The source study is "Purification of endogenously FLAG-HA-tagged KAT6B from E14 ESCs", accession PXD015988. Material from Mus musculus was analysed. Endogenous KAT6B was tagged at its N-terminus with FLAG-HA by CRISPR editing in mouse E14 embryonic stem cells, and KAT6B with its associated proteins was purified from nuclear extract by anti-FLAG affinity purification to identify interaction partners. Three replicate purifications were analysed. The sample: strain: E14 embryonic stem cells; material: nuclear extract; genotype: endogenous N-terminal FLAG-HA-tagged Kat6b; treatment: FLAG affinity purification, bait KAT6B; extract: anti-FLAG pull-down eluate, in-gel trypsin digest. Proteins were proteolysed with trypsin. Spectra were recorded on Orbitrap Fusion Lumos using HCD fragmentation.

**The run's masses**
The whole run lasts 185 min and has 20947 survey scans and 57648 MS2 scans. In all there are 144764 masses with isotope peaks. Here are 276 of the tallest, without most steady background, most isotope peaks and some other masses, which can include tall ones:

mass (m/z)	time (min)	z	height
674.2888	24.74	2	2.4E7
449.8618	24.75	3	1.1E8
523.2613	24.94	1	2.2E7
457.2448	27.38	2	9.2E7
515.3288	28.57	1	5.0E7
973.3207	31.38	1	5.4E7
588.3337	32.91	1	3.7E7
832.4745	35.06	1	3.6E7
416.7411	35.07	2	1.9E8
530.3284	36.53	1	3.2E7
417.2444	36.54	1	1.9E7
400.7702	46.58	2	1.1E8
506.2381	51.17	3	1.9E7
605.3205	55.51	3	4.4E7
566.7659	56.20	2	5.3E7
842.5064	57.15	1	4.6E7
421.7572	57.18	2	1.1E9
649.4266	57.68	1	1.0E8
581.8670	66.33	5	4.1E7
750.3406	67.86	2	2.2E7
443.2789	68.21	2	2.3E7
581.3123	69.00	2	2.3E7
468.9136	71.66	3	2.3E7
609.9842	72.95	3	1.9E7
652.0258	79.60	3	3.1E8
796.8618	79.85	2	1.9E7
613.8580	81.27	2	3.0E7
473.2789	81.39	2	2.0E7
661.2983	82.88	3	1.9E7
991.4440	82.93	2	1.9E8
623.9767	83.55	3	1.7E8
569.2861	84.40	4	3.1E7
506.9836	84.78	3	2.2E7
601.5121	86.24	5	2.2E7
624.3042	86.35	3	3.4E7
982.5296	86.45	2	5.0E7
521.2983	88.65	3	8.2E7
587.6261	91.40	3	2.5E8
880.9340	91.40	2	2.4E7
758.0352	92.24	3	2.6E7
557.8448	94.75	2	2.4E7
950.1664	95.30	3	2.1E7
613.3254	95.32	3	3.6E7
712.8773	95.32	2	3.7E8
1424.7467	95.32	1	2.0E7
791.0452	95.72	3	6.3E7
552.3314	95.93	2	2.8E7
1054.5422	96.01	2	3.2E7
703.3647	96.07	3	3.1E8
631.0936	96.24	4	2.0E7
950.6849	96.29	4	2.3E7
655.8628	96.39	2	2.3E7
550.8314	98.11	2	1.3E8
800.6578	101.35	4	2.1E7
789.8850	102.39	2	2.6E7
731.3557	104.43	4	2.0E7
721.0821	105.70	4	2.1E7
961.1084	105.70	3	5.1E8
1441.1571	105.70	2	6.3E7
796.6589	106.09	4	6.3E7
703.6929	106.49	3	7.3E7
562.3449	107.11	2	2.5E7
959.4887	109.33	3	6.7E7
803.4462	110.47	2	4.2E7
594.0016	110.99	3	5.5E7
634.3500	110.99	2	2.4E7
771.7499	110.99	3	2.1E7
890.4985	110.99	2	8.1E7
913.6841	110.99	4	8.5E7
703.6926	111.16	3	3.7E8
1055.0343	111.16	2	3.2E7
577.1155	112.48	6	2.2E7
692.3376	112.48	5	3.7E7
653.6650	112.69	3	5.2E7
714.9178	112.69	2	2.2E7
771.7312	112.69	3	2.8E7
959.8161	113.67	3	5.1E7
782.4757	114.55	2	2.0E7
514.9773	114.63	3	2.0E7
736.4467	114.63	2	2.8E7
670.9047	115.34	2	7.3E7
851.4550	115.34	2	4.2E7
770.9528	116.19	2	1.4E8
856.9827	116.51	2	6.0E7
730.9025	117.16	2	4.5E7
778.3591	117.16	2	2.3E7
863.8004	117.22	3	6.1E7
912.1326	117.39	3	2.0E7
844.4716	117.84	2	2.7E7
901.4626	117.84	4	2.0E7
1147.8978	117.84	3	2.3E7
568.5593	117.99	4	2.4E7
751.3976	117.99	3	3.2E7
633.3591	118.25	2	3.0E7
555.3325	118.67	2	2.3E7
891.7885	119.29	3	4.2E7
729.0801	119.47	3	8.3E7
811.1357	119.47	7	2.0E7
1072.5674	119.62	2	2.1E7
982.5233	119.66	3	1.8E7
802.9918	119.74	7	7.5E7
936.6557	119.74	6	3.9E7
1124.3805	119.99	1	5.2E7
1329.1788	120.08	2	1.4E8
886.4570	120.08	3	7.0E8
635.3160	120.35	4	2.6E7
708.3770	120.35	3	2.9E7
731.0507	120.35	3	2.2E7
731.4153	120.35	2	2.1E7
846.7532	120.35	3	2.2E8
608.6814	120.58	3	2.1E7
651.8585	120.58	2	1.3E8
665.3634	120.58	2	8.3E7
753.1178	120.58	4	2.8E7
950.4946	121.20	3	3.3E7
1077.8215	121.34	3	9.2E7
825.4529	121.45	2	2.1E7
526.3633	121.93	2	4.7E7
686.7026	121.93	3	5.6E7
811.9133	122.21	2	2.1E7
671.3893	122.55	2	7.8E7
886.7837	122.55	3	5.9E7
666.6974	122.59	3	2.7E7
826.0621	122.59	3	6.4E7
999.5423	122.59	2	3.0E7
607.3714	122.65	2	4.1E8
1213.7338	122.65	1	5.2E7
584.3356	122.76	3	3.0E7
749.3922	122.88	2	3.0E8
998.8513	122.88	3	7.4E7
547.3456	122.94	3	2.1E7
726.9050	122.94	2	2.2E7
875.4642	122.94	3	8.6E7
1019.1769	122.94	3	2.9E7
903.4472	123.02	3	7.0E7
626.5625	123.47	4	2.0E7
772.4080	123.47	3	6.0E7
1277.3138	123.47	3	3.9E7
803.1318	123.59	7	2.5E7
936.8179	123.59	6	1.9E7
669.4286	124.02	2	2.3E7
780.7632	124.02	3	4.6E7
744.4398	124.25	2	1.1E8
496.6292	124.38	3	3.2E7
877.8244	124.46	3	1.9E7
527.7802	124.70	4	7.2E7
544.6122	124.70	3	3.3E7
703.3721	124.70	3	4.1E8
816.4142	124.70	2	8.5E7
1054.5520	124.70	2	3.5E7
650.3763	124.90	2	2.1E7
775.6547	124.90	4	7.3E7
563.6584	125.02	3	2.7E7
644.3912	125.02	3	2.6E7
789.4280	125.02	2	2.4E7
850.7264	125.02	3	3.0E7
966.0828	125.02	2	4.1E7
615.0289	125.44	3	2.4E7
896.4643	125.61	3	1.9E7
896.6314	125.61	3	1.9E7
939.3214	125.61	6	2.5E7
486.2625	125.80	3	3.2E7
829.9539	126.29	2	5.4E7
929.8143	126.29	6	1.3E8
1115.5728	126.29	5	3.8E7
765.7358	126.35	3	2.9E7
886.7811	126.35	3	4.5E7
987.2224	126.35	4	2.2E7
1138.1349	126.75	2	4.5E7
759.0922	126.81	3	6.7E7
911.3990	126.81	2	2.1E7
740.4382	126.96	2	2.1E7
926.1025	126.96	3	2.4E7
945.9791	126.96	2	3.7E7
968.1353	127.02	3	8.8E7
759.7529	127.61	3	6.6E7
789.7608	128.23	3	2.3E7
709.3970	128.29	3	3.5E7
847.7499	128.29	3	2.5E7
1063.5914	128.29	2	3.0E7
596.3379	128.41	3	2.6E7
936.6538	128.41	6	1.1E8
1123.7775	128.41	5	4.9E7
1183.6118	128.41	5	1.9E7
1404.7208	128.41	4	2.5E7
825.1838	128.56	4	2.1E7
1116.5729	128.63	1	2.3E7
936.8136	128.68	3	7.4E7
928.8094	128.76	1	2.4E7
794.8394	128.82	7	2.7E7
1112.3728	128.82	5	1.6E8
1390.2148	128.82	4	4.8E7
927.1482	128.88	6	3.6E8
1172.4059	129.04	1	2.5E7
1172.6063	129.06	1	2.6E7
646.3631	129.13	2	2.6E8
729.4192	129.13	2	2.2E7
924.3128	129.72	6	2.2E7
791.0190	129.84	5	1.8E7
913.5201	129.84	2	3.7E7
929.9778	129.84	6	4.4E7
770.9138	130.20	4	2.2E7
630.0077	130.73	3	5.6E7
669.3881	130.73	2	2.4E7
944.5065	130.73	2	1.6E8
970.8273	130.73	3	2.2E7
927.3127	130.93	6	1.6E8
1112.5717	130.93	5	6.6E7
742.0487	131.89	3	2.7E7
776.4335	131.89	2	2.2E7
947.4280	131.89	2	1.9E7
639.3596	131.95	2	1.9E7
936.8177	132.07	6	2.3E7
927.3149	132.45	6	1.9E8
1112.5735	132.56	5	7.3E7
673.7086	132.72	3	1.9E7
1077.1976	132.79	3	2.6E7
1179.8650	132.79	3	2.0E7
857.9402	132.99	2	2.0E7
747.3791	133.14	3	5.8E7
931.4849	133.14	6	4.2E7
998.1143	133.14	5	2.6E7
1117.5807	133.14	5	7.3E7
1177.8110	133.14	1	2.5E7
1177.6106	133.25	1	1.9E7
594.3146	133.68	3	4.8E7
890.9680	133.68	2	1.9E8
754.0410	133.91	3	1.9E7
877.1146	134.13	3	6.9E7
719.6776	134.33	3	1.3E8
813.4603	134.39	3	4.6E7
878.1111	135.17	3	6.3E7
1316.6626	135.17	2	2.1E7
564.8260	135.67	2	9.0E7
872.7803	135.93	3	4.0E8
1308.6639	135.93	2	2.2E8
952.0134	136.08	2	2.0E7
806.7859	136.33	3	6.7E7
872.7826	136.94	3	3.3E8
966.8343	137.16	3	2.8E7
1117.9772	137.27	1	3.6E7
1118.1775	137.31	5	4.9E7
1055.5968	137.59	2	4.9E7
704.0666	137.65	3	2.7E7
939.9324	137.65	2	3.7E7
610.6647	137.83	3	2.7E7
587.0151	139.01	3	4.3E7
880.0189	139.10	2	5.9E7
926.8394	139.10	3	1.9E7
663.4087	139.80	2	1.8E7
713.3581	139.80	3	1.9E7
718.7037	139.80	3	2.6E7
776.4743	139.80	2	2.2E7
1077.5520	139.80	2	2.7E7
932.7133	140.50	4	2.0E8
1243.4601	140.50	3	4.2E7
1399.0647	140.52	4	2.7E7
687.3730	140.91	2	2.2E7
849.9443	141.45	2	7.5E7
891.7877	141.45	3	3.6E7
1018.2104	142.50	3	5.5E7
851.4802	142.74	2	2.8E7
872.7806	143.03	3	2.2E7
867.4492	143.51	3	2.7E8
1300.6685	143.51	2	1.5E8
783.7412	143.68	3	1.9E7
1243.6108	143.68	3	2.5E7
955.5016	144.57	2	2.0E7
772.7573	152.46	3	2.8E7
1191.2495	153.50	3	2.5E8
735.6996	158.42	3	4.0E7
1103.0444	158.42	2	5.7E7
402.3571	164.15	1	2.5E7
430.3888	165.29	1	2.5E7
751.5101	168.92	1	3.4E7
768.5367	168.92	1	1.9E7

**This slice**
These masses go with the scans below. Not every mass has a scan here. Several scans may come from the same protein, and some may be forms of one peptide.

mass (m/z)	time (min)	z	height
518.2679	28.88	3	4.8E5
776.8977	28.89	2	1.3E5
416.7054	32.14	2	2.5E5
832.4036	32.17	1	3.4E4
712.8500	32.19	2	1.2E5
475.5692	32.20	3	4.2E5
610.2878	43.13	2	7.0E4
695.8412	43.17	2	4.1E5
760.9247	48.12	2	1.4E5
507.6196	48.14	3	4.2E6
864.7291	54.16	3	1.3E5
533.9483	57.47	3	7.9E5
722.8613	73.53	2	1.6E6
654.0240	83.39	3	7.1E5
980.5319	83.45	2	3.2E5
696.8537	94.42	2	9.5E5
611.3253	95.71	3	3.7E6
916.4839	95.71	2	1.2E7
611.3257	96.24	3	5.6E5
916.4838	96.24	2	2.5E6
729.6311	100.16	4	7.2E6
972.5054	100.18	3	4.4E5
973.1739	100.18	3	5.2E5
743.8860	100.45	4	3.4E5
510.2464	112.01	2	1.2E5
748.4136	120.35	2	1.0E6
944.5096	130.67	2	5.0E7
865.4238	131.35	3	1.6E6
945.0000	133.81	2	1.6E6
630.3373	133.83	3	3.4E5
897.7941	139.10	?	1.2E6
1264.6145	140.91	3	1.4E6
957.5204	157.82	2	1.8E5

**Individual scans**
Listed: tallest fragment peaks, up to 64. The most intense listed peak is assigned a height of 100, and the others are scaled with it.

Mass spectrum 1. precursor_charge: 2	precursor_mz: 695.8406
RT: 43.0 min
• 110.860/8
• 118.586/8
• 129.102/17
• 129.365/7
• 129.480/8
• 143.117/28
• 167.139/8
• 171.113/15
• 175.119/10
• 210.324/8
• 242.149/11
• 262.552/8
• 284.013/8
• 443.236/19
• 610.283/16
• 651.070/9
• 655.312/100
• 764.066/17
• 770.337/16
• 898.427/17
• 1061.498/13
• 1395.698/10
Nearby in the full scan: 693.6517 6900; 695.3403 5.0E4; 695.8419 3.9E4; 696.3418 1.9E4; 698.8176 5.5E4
Match: GLASYKDPDNPGR selected as M+1
Confidence: 0.99
Competing matches: nothing close
Annotation:
143.117  a2
171.113  b2
175.119  y1
242.149  b3
443.236  y4
610.283  y11(2+)
655.312  y6
770.337  y7
898.427  y8
1061.498  b10

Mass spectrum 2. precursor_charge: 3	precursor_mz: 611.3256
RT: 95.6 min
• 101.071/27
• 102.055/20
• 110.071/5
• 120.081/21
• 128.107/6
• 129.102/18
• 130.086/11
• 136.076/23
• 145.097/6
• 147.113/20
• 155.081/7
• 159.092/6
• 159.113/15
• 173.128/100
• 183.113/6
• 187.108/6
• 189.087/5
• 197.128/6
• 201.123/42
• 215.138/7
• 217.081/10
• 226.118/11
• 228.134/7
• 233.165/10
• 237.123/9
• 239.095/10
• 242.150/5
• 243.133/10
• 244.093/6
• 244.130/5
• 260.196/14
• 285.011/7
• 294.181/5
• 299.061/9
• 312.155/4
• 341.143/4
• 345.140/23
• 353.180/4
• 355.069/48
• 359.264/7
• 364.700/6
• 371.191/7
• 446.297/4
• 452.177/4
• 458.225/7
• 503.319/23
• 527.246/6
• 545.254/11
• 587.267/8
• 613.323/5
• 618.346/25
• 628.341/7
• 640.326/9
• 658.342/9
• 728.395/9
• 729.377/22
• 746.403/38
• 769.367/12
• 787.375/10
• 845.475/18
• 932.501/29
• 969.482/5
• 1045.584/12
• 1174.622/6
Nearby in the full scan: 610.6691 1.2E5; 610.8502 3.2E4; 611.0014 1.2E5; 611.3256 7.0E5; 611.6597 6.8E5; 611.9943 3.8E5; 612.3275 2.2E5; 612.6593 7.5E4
Match: TVSEQLELSVQDGSVLK
Confidence: 0.99
Competing matches: nothing close
Annotation:
101.071  immonium Q
102.055  immonium E
129.102  y1-18
130.086  y1-17
147.113  y1
159.113  VS-28 internal
173.128  a2
183.113  b2-18
187.108  VS internal
189.087  SE-28 internal
201.123  b2
215.138  y4-17(2+)
217.081  SE internal
226.118  GSV-18 internal
228.134  VQ internal
242.150  QL internal
243.133  LE internal
244.093  QD internal
244.130  GSV internal
260.196  y2
345.140  SEQ internal
353.180  EQL-18 internal
359.264  y3
364.700  y7-18(2+)
371.191  EQL internal
446.297  y4
458.225  SEQL internal
503.319  y5
527.246  b5-18
545.254  b5
618.346  y6
640.326  b6-18
658.342  b6
728.395  y7-18
729.377  y7-17
746.403  y7
769.367  b7-18
787.375  b7
845.475  y8
932.501  y9
969.482  b9-18
1045.584  y10
1174.622  y11

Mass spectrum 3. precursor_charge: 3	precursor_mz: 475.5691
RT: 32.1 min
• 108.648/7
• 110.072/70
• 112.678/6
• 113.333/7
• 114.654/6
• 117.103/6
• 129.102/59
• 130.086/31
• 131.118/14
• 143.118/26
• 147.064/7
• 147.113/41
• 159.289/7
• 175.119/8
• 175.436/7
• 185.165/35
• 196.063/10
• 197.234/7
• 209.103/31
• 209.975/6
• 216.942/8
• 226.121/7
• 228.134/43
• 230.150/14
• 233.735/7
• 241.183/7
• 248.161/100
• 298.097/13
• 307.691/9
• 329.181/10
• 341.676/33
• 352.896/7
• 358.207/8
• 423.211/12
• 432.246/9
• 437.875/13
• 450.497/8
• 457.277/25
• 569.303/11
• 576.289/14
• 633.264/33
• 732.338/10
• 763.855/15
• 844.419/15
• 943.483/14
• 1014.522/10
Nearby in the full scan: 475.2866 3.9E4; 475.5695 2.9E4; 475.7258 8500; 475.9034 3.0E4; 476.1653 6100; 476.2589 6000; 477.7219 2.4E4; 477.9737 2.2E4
Match: IC[+57.0215]HAVSTSHGLDK
Confidence: 0.99
Competing matches: nothing close
Annotation:
110.072  immonium H
129.102  y1-18
130.086  y1-17
147.113  y1
432.246  y4
437.875  y12(3+)
569.303  y5
576.289  y11(2+)
844.419  y8
943.483  y9
1014.522  y10

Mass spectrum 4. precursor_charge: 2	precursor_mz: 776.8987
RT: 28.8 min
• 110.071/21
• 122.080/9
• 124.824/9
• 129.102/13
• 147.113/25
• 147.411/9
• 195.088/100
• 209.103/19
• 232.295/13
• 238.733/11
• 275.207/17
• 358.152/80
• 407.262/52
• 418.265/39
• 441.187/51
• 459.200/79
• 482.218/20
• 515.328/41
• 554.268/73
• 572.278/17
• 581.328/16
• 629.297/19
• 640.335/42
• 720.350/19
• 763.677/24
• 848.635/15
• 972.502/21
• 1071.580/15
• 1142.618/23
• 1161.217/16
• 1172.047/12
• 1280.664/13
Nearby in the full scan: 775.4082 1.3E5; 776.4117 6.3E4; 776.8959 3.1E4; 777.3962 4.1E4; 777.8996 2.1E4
Compared with scan 3, this peptide measures about 128.10 Da heavier. Shared peaks include that scan's y1. Shifted by that mass, divided by the ion's charge: that scan's y8 to 972.502 (y9 here), y9 to 1071.580 (y10 here), y10 to 1142.618 (y11 here), y11(2+) to 640.335 (y12(2+) here).
Match: IC[+57.0215]HAVSTSHGLDKK
Confidence: 0.99
Competing matches: nothing close
Annotation:
110.071  immonium H
129.102  y1-18
147.113  y1
275.207  y2
482.218  b4
640.335  y12(2+)
720.350  y13(2+)
972.502  y9
1071.580  y10
1142.618  y11

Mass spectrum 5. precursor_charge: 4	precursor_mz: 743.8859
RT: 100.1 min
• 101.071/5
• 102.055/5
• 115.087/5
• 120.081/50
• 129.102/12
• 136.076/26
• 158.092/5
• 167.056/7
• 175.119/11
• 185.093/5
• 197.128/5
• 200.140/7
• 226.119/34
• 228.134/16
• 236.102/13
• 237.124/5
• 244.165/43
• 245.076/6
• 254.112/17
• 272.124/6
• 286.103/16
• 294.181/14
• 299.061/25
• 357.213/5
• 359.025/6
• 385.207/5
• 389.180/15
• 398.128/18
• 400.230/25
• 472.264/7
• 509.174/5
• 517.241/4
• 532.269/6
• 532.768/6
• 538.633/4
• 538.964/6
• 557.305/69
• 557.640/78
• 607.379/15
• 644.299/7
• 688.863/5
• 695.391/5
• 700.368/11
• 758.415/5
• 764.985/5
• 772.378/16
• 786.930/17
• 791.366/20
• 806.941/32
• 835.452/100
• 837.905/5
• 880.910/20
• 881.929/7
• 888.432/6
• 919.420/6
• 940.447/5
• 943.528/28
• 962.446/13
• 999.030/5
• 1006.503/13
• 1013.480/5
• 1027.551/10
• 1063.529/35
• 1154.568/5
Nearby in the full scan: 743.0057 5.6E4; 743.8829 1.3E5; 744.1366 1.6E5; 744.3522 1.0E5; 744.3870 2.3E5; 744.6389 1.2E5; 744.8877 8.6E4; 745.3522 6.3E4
Match: GAPQYPSAFPSSLPPVSLLPHEK[+57.0215]DQPR
Confidence: 0.30
Competing matches: GAPQYPSAFPSSLPPVSLLPH[+57.0215]EKDQPR (0.05)
The site of the modification is ambiguous.
Annotation under the best match:
101.071  a2
102.055  immonium E
120.081  immonium F
136.076  immonium Y
158.092  y1-17
175.119  y1
185.093  PS internal
197.128  PV internal
226.119  b3
254.112  PSS-18 internal
272.124  PSS internal
294.181  PPV internal
385.207  PSSL internal
389.180  PQY internal
400.230  y3
517.241  b5
532.269  y8(2+)
532.768  y8(2+) iso1
557.305  y14(3+)
557.640  y14(3+) iso1
607.379  PPVSLL internal
644.299  PQYPSA internal
688.863  y11(2+)
700.368  y5
786.930  y13(2+)
835.452  y14(2+)
919.420  b9
1027.551  y18(2+)
1063.529  y8

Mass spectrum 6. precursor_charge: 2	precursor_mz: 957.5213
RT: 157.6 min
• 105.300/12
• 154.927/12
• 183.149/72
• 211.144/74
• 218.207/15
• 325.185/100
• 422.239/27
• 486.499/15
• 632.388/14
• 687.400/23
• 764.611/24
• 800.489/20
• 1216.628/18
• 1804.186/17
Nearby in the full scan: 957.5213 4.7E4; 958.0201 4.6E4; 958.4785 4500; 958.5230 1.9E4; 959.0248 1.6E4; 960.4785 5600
Match: [+26.0157]-LANPLYTEWILEAVQK
Confidence: 0.40
Competing matches: nothing close
Annotation:
183.149  a2
211.144  b2
325.185  b3
422.239  b4
687.400  y6
800.489  y7

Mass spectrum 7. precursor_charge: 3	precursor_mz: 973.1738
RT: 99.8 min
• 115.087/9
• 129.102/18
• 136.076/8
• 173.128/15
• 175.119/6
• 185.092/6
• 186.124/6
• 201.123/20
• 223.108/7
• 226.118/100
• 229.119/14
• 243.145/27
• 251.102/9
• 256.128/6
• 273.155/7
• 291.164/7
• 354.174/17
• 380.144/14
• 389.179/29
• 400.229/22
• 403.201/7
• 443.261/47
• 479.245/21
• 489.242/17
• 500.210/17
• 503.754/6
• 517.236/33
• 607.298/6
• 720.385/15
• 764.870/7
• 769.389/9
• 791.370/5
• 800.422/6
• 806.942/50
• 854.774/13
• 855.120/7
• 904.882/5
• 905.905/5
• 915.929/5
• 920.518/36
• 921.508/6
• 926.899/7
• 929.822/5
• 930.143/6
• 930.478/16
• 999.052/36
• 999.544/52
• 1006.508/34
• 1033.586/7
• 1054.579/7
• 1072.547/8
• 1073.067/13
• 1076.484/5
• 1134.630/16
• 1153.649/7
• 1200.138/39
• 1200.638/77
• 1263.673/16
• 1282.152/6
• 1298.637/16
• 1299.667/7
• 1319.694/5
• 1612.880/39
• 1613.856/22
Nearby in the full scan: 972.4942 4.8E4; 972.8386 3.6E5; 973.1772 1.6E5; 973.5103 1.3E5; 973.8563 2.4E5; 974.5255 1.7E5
Match: GAPQYPSAFPSSLPPVSLLPHEKDQPR selected as M+2
Confidence: 0.90
Competing matches: nothing close
Annotation:
136.076  immonium Y
175.119  y1
226.118  b3
256.128  PSA internal
354.174  b4
389.179  PQY internal
400.229  y3
489.242  a5
500.210  b5-17
503.754  y8(2+)
517.236  b5
806.942  y14(2+)
929.822  y25(3+)
999.052  y18(2+)
1006.508  y8
1072.547  b21(2+)
1200.138  y22(2+)
1200.638  y22(2+) iso1
1319.694  y11
1612.880  y14

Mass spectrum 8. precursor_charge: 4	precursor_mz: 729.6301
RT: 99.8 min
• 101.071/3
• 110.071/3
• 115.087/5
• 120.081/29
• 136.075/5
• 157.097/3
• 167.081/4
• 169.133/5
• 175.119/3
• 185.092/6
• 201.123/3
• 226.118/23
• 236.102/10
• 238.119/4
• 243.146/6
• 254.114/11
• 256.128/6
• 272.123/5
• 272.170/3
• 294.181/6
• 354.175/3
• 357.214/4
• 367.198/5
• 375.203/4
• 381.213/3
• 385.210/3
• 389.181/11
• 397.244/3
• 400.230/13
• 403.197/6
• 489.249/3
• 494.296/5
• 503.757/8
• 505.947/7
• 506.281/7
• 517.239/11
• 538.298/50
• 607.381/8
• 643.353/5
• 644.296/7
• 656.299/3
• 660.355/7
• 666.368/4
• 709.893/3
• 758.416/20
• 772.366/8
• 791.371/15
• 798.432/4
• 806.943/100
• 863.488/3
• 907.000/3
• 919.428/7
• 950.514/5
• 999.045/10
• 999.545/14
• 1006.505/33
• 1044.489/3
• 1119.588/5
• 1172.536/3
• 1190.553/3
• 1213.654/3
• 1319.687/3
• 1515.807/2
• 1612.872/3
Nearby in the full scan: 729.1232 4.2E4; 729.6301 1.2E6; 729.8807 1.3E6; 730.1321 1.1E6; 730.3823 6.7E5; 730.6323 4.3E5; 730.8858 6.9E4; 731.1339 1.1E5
Match: GAPQYPSAFPSSLPPVSLLPHEKDQPR
Confidence: 0.99
Competing matches: nothing close
Annotation:
101.071  a2
110.071  immonium H
120.081  immonium F
136.075  immonium Y
157.097  PS-28 internal
167.081  PS-18 internal
175.119  y1
185.092  PS internal
201.123  SL internal
226.118  b3
238.119  PSA-18 internal
254.114  PSS-18 internal
256.128  PSA internal
272.123  PSS internal
272.170  y2
294.181  PPV internal
354.175  b4
381.213  PPVS internal
385.210  PSSL internal
389.181  PQY internal
397.244  PVSL internal
400.230  y3
403.197  PSAF internal
494.296  PPVSL internal
503.757  y8(2+)
505.947  y13(3+)
506.281  y13(3+) iso1
517.239  b5
538.298  y14(3+)
607.381  PPVSLL internal
643.353  y5
660.355  y11(2+)
666.368  y18(3+)
709.893  y12(2+)
758.416  y13(2+)
772.366  b8
798.432  y14-17(2+)
806.943  y14(2+)
863.488  y15(2+)
907.000  y16(2+)
919.428  b9
950.514  y17(2+)
999.045  y18(2+)
999.545  y18(2+) iso1
1006.505  y8
1119.588  y9
1172.536  b12-18
1190.553  b12
1319.687  y11
1515.807  y13
1612.872  y14

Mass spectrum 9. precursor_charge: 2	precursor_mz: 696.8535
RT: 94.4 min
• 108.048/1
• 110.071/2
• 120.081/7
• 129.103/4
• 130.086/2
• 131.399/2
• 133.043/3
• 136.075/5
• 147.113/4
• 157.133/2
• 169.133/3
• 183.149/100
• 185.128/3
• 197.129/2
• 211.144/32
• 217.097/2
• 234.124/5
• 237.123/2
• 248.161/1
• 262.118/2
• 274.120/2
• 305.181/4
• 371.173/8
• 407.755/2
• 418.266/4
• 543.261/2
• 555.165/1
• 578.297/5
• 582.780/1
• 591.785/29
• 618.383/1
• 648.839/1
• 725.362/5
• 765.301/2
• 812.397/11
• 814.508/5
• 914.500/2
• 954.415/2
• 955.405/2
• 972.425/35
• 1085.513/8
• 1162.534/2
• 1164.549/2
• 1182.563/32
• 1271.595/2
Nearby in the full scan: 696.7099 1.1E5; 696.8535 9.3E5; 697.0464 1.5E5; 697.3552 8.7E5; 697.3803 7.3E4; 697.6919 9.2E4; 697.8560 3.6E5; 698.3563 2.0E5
Match: PIPIC[+57.0215]SFC[+57.0215]LGTK
Confidence: 0.99
Competing matches: nothing close
Annotation:
120.081  immonium F
129.103  y1-18
130.086  y1-17
133.043  immonium C(cam)
147.113  y1
183.149  a2
211.144  b2
248.161  y2
274.120  IC[+57.0215] internal
305.181  y3
371.173  PIC[+57.0215] internal
418.266  y4
543.261  y9(2+)
555.165  C[+57.0215]SFC[+57.0215] internal
578.297  y5
582.780  y10-18(2+)
591.785  y10(2+)
725.362  y6
765.301  PIC[+57.0215]SFC[+57.0215] internal
812.397  y7
954.415  y8-18
955.405  y8-17
972.425  y8
1085.513  y9
1164.549  y10-18
1182.563  y10

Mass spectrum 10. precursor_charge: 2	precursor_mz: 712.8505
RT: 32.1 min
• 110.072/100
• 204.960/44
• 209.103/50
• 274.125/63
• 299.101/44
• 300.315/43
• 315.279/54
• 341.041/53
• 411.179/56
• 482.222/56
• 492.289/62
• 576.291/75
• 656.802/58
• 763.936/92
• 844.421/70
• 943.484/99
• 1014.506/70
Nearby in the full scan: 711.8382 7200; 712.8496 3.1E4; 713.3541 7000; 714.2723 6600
Same neutral mass as scan 3, at another charge and at about the same time. Shared peaks include that scan's y8, y9, y10 and y11(2+).
Match: IC[+57.0215]HAVSTSHGLDK
Confidence: 0.90
Competing matches: nothing close
Annotation:
110.072  immonium H
209.103  HA internal
274.125  b2
411.179  b3
482.222  b4
576.291  y11(2+)
844.421  y8
943.484  y9
1014.506  y10

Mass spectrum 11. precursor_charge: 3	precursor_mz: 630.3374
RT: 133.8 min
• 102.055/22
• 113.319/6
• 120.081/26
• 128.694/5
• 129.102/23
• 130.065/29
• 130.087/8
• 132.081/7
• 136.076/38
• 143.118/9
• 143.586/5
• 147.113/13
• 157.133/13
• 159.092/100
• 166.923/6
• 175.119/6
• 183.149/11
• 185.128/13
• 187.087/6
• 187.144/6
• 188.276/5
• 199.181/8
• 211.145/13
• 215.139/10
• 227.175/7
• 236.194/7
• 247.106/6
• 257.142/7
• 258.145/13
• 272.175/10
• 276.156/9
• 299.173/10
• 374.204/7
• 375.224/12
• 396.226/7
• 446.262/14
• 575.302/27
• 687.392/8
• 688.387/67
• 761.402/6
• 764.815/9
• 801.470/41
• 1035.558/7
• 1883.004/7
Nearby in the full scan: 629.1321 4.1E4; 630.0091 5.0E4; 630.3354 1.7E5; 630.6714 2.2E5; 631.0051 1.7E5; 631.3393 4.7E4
Match: LANPLYTEWILEAVQ[+0.9840]K
Confidence: 0.99
Competing matches: nothing close
Annotation:
102.055  immonium E
129.102  y1-18
130.087  y1-17
136.076  immonium Y
147.113  y1
157.133  a2
159.092  immonium W
183.149  PL-28 internal
185.128  b2
199.181  IL-28 internal
211.145  PL internal
227.175  IL internal
258.145  y2-18
276.156  y2
299.173  b3
374.204  PLY internal
375.224  y3
396.226  b4
446.262  y4
575.302  y5
688.387  y6
801.470  y7

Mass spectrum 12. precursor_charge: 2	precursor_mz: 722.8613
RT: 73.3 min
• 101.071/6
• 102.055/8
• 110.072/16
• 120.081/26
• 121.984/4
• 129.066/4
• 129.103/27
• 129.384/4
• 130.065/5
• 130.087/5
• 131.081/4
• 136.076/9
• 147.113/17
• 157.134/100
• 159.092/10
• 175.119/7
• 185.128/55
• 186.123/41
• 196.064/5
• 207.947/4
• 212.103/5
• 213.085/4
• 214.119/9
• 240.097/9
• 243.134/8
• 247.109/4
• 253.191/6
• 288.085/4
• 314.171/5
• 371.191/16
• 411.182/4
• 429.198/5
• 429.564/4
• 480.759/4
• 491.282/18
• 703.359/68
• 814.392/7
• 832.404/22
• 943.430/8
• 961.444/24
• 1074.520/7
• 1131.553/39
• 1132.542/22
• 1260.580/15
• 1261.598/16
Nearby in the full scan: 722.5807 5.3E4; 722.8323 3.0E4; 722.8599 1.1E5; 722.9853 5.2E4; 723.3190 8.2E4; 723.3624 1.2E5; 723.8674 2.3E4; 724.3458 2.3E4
Match: AIEGLEEPN[+0.9840]GSSLK
Confidence: 0.98
Competing matches: nothing close
Annotation:
102.055  immonium E
129.103  y1-18
130.087  y1-17
147.113  y1
157.134  a2
185.128  b2
213.085  PN[+0.9840] internal
243.134  IE internal
314.171  b3
371.191  b4
429.198  EGLE internal
491.282  y5
703.359  y7
814.392  y8-18
832.404  y8
943.430  y9-18
961.444  y9
1074.520  y10
1131.553  y11

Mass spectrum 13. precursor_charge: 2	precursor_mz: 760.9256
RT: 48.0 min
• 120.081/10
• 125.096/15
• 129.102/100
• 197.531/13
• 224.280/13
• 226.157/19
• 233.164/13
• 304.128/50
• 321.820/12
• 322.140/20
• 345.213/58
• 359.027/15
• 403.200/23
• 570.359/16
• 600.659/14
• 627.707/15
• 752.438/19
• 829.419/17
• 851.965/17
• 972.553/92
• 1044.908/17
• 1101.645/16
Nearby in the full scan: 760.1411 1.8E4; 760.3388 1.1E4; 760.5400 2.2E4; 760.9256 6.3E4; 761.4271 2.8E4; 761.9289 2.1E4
Match: FSSVKPGTFPKPTK
Confidence: 0.90
Competing matches: nothing close
Annotation:
120.081  immonium F
129.102  y1-18
226.157  KP internal
304.128  b3-18
322.140  b3
345.213  y3
403.200  b4-18
570.359  y5
972.553  y9

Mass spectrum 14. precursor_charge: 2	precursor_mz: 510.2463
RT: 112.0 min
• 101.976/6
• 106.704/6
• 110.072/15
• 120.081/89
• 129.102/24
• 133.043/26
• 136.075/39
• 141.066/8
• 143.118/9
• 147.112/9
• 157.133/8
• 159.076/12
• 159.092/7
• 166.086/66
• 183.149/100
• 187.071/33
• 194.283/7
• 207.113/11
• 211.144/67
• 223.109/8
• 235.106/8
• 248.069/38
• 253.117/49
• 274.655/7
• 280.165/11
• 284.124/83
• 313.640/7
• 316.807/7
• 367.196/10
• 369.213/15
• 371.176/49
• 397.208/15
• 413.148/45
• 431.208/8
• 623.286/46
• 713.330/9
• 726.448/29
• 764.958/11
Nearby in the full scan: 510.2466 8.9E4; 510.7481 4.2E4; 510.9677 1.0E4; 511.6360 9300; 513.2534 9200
Match: ADPIPIC[+57.0215]SF
Confidence: 0.99
Competing matches: nothing close
Annotation:
120.081  immonium F
133.043  immonium C(cam)
159.076  a2
166.086  y1
183.149  PI-28 internal
187.071  b2
211.144  PI internal
235.106  y2-18
248.069  C[+57.0215]S internal
253.117  y2
284.124  b3
369.213  a4
371.176  PIC[+57.0215] internal
397.208  b4
413.148  y3
623.286  y5

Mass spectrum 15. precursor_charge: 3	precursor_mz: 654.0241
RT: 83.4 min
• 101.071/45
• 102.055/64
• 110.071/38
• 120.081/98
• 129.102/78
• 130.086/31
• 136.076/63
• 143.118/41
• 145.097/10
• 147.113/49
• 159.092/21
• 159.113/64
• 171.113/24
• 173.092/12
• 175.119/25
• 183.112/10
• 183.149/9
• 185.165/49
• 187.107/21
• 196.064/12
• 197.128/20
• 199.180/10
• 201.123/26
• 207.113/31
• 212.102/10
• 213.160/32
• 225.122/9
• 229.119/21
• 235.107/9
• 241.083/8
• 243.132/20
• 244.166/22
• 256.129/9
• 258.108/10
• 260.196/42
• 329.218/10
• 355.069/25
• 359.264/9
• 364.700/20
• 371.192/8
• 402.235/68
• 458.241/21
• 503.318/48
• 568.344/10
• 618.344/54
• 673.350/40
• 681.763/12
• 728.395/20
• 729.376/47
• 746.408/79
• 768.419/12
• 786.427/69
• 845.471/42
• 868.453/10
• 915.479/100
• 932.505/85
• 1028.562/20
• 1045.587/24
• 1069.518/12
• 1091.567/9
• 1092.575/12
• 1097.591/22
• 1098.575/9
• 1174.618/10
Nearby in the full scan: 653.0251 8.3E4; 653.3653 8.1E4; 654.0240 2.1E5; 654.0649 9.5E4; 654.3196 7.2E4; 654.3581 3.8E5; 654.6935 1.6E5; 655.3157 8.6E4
Relative to scan 2, this peptide measures about 128.10 Da heavier. Shared peaks include scan 2's y2, y3, y5, y6, y7, y8, y9 and y10. Moved by the same mass: scan 2's b2 to 329.218 (b3 here), b5 to 673.350 (b6 here), b6 to 786.427 (b7 here), b7 to 915.479 (b8 here).
Match: KTVSEQLELSVQDGSVLK
Confidence: 0.99
Competing matches: nothing close
Annotation:
101.071  immonium Q
102.055  immonium E
129.102  y1-18
130.086  y1-17
147.113  y1
159.113  VS-28 internal
183.112  TV-18 internal
185.165  VL-28 internal
187.107  VS internal
201.123  TV internal
213.160  VL internal
225.122  LE-18 internal
243.132  LE internal
258.108  EQ internal
260.196  y2
329.218  b3
359.264  y3
364.700  y7-18(2+)
371.192  EQL internal
458.241  b8(2+)
503.318  y5
618.344  y6
673.350  b6
728.395  y7-18
729.376  b13(2+)
746.408  y7
768.419  b7-18
786.427  b7
845.471  y8
915.479  b8
932.505  y9
1028.562  b9
1045.587  y10
1097.591  b10-18
1098.575  b10-17

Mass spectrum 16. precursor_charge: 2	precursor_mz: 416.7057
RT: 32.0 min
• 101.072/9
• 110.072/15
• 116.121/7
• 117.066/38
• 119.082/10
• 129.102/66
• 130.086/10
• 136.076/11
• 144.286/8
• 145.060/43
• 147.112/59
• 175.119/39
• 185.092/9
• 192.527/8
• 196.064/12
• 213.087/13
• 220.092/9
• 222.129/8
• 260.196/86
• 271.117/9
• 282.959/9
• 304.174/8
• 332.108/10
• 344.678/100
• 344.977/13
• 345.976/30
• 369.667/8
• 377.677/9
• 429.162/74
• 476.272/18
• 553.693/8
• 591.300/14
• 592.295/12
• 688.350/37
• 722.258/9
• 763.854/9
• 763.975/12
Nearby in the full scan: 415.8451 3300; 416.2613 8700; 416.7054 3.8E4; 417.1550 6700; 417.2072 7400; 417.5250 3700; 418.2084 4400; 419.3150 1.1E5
Match: GSPDTDIK
Confidence: 0.99
Competing matches: nothing close
Annotation:
117.066  a2
129.102  y1-18
130.086  y1-17
145.060  b2
147.112  y1
185.092  SP internal
213.087  PD internal
260.196  y2
332.108  DTD internal
344.678  y6(2+)
429.162  PDTD internal
476.272  y4
591.300  y5
688.350  y6

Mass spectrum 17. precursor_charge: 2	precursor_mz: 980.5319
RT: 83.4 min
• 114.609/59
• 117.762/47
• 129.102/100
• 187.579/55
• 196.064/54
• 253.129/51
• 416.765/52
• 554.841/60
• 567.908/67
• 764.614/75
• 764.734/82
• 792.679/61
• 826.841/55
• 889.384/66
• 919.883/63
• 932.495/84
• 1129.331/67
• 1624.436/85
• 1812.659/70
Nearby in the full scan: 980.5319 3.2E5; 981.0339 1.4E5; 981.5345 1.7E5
Match: KTVSEQLELSVQDGSVLK
Confidence: 0.60
Competing matches: nothing close
Annotation:
129.102  y1-18
932.495  y9

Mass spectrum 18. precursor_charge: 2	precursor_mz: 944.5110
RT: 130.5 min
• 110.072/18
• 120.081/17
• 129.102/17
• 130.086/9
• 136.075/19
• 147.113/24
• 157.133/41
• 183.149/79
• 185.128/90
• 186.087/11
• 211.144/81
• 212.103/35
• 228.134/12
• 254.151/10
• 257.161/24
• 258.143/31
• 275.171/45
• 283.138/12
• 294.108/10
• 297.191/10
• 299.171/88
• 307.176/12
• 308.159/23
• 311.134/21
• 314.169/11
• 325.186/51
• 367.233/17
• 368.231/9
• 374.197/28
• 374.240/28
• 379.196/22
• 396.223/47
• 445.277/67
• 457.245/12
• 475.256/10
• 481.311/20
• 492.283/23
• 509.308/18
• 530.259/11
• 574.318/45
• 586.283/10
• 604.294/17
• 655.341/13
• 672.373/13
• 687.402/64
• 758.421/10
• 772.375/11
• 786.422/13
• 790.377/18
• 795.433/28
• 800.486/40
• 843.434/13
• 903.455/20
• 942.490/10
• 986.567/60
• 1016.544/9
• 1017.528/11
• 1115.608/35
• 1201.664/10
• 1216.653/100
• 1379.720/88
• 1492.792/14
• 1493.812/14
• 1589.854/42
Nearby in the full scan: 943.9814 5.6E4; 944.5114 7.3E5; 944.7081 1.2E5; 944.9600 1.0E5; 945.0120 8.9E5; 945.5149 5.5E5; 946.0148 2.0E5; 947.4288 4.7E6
Relative to scan 11, this peptide measures about 0.98 Da lighter. Shared peaks include scan 11's b2, b3, b4 and y1. Shifted by that mass: that scan's y2 to 275.171, y3 to 374.240, y4 to 445.277, y5 to 574.318, y6 to 687.402.
Match: LANPLYTEWILEAVQK
Confidence: 0.99
Competing matches: nothing close
Annotation:
129.102  y1-18
130.086  y1-17
136.075  immonium Y
147.113  y1
157.133  a2
183.149  PL-28 internal
185.128  b2
186.087  AN internal
211.144  PL internal
212.103  NP internal
228.134  VQ internal
257.161  y2-18
258.143  y2-17
275.171  y2
283.138  ANP internal
299.171  b3
314.169  LEA internal
325.186  NPL internal
368.231  a4
374.240  y3
379.196  b4-17
396.223  b4
445.277  y4
475.256  PLYT internal
481.311  a5
492.283  b5-17
509.308  b5
530.259  TEWI internal
574.318  y5
604.294  PLYTE internal
655.341  b6-17
672.373  b6
687.402  y6
786.422  y13-18(2+)
790.377  PLYTEW internal
795.433  y13(2+)
800.486  y7
986.567  y8
1115.608  y9
1216.653  y10
1379.720  y11
1492.792  y12
1589.854  y13

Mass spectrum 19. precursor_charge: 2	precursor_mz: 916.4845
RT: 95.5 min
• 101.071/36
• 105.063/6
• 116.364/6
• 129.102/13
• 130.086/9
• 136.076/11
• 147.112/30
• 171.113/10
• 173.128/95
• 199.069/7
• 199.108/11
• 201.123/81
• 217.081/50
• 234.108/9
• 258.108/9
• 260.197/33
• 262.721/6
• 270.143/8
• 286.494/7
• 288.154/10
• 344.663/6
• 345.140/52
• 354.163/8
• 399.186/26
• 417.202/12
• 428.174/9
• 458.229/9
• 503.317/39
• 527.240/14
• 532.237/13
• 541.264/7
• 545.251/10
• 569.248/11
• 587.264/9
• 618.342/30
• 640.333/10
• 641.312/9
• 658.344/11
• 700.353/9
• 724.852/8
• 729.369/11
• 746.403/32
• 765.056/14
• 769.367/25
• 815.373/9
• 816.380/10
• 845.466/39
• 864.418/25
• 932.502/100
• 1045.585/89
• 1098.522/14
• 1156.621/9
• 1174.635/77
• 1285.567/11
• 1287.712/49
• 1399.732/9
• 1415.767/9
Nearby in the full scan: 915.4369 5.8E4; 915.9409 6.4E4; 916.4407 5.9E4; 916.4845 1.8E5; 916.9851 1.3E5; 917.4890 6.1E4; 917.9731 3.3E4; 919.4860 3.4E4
The same neutral mass as scan 2, in a different charge state and at about the same time. The peaks in common include scan 2's y2, y5, y6, y7, y8, y9, y10 and y11.
Match: TVSEQLELSVQDGSVLK
Confidence: 0.99
Competing matches: nothing close
Annotation:
101.071  immonium Q
129.102  y1-18
130.086  y1-17
147.112  y1
173.128  a2
199.069  SE-18 internal
201.123  b2
217.081  SE internal
258.108  EQ internal
260.197  y2
270.143  b3-18
288.154  b3
345.140  SEQ internal
399.186  b4-18
417.202  b4
503.317  y5
527.240  b5-18
545.251  b5
618.342  y6
640.333  b6-18
641.312  b6-17
658.344  b6
729.369  y7-17
746.403  y7
769.367  b7-18
845.466  y8
932.502  y9
1045.585  y10
1156.621  y11-18
1174.635  y11
1287.712  y12
1415.767  y13

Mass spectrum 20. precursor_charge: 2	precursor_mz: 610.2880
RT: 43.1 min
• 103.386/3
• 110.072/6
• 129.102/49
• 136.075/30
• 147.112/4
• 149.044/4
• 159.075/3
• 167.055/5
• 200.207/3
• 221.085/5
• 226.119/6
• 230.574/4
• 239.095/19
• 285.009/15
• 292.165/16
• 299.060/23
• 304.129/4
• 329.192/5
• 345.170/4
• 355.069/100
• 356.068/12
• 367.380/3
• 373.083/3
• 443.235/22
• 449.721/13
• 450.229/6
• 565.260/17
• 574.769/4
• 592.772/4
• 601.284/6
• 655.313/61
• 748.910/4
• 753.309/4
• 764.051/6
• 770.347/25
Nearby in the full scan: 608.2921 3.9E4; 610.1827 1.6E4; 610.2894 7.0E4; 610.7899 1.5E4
Match: ASYKDPDNPGR
Confidence: 0.99
Competing matches: nothing close
Annotation:
136.075  immonium Y
159.075  b2
292.165  YK internal
304.129  b3-18
329.192  y3
443.235  y4
449.721  y8(2+)
450.229  b4
565.260  b5
574.769  y10(2+)
601.284  p-18(2+)
655.313  y6
753.309  y7-17
770.347  y7

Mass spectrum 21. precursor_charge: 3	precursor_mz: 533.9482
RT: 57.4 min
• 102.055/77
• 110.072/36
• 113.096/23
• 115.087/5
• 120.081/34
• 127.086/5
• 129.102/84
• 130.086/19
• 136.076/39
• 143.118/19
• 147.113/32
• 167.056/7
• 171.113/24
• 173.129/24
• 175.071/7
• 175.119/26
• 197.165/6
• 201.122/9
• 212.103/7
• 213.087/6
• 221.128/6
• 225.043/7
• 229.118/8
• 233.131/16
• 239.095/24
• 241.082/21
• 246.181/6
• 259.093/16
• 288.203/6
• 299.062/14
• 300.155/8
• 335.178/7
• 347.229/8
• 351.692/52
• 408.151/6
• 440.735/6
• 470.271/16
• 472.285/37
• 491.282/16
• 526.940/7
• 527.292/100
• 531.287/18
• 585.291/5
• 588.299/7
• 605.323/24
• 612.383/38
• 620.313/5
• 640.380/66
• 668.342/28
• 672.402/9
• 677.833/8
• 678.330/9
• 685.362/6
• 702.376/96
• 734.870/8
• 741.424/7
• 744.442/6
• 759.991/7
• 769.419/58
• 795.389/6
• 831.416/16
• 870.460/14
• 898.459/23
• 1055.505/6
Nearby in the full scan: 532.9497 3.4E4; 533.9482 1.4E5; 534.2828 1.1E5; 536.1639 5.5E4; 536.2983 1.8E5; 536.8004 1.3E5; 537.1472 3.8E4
Match: RAIEGLEEPNGSSLK
Confidence: 0.99
Competing matches: nothing close
Annotation:
102.055  immonium E
129.102  y1-18
130.086  y1-17
143.118  GL-28 internal
147.113  y1
171.113  GL internal
173.129  SL-28 internal
175.071  SS internal
201.122  SL internal
212.103  PN internal
241.082  EE-18 internal
259.093  EE internal
300.155  IEG internal
347.229  y3
351.692  y7(2+)
470.271  b4
491.282  y5
527.292  b5
588.299  y6-17
605.323  y6
612.383  a6
640.380  b6
678.330  y13-17(2+)
702.376  y7
741.424  a7
769.419  b7
831.416  y8
898.459  b8

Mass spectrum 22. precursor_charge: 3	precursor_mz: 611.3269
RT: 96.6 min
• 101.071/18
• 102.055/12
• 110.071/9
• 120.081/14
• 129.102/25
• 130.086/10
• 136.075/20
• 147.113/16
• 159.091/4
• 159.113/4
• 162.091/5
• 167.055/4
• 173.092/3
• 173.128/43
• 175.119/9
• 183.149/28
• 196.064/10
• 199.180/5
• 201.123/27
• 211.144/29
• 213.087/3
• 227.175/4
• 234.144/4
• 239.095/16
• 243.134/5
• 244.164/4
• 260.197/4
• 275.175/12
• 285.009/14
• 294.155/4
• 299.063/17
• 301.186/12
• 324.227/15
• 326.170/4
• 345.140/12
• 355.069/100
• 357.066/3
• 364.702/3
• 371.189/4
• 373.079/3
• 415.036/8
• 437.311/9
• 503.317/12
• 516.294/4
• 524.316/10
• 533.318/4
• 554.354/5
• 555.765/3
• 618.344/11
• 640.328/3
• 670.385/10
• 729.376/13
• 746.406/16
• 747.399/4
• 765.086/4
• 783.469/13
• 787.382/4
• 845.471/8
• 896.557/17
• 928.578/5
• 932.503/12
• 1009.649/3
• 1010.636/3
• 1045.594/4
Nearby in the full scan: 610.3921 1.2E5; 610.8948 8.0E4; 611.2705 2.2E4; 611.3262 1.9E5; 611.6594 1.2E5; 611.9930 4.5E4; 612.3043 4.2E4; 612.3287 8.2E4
The same precursor as scan 2. Shared peaks include that scan's y1, y2, y5, y6, y7, y8, y9 and y10.
Match: TVSEQLELSVQDGSVLK
Confidence: 0.99
Competing matches: nothing close
Annotation:
101.071  immonium Q
102.055  immonium E
129.102  y1-18
130.086  y1-17
147.113  y1
173.128  a2
201.123  b2
260.197  y2
345.140  SEQ internal
364.702  y7-18(2+)
371.189  EQL internal
503.317  y5
618.344  y6
640.328  b6-18
729.376  y7-17
746.406  y7
787.382  b7
845.471  y8
932.503  y9
1045.594  y10

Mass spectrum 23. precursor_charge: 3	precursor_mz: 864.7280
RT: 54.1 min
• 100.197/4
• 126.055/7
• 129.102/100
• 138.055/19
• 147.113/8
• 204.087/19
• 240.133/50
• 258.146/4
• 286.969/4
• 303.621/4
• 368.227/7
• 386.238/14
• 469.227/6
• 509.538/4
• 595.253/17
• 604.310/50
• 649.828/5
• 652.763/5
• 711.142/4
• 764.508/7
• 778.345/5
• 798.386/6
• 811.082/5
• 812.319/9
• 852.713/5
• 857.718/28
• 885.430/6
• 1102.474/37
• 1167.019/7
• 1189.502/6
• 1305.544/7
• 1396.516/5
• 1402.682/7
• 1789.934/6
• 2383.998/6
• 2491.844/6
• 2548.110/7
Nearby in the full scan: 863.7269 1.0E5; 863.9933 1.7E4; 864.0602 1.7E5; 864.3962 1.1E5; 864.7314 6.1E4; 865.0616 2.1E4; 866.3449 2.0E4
Match: EKKPEELLSC[+57.0215]ADC[+57.0215]GSSGHPSC[+57.0215]LK selected as M+3
Confidence: 0.90
Competing matches: nothing close
Annotation:
129.102  y1-18
147.113  y1
240.133  b2-18
258.146  b2
368.227  b3-18
386.238  b3
469.227  PEEL internal
595.253  y11(2+)
604.310  y5
652.763  y12(2+)
798.386  y7
857.718  p-18(3+)
885.430  y8
1102.474  y20(2+)
1189.502  y11

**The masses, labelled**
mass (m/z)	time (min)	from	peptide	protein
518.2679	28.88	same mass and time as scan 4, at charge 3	IC[+57.0215]HAVSTSHGLDKK	Kat6b
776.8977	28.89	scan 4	IC[+57.0215]HAVSTSHGLDKK	Kat6b
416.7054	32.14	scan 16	GSPDTDIK	a variant or close relative of Kat6b
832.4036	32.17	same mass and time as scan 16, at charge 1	GSPDTDIK	a variant or close relative of Kat6b
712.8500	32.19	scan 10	IC[+57.0215]HAVSTSHGLDK	Kat6b
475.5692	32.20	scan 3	IC[+57.0215]HAVSTSHGLDK	Kat6b
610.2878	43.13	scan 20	ASYKDPDNPGR	Kat6b
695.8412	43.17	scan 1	GLASYKDPDNPGR selected as M+1	Kat6b
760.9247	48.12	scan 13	FSSVKPGTFPKPTK	Kat6b
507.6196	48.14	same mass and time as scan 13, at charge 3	FSSVKPGTFPKPTK	Kat6b
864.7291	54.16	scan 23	EKKPEELLSC[+57.0215]ADC[+57.0215]GSSGHPSC[+57.0215]LK selected as M+3	Kat6b
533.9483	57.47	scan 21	RAIEGLEEPNGSSLK	Kat6b
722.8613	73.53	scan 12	AIEGLEEPN[+0.9840]GSSLK	Kat6b
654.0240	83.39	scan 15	KTVSEQLELSVQDGSVLK	Kat6b
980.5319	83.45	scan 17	KTVSEQLELSVQDGSVLK (uncertain)	Kat6b, if the peptide is right
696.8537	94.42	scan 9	PIPIC[+57.0215]SFC[+57.0215]LGTK	Kat6b (or a close relative)
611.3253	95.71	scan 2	TVSEQLELSVQDGSVLK	Kat6b
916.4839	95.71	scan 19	TVSEQLELSVQDGSVLK	Kat6b
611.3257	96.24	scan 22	TVSEQLELSVQDGSVLK	Kat6b
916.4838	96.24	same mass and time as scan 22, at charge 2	TVSEQLELSVQDGSVLK	Kat6b
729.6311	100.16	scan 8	GAPQYPSAFPSSLPPVSLLPHEKDQPR	Kat6b
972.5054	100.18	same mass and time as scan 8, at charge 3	GAPQYPSAFPSSLPPVSLLPHEKDQPR	Kat6b
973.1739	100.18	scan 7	GAPQYPSAFPSSLPPVSLLPHEKDQPR selected as M+2	Kat6b
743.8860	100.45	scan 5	GAPQYPSAFPSSLPPVSLLPHEK[+57.0215]DQPR (only a guess)	Kat6b, if the peptide is right
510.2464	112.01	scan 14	ADPIPIC[+57.0215]SF	Kat6b
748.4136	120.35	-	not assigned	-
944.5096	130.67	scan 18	LANPLYTEWILEAVQK	Kat6b
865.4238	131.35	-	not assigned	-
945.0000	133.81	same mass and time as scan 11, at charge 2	LANPLYTEWILEAVQ[+0.9840]K	Kat6b
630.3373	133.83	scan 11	LANPLYTEWILEAVQ[+0.9840]K	Kat6b
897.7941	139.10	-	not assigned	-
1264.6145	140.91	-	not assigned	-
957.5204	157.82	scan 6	[+26.0157]-LANPLYTEWILEAVQK (only a guess)	Kat6b, if the peptide is right

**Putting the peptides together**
- Scans 1, 2, 3, 4, 7, 8, 9, 10, 11, 12, 13, 14, 15, 16, 18, 19, 20, 21, 22 and 23: 15 peptides of Histone acetyltransferase KAT6B (Kat6b, Q8BRB7) or of its close relatives. Scans 5, 6 and 17 may belong here too.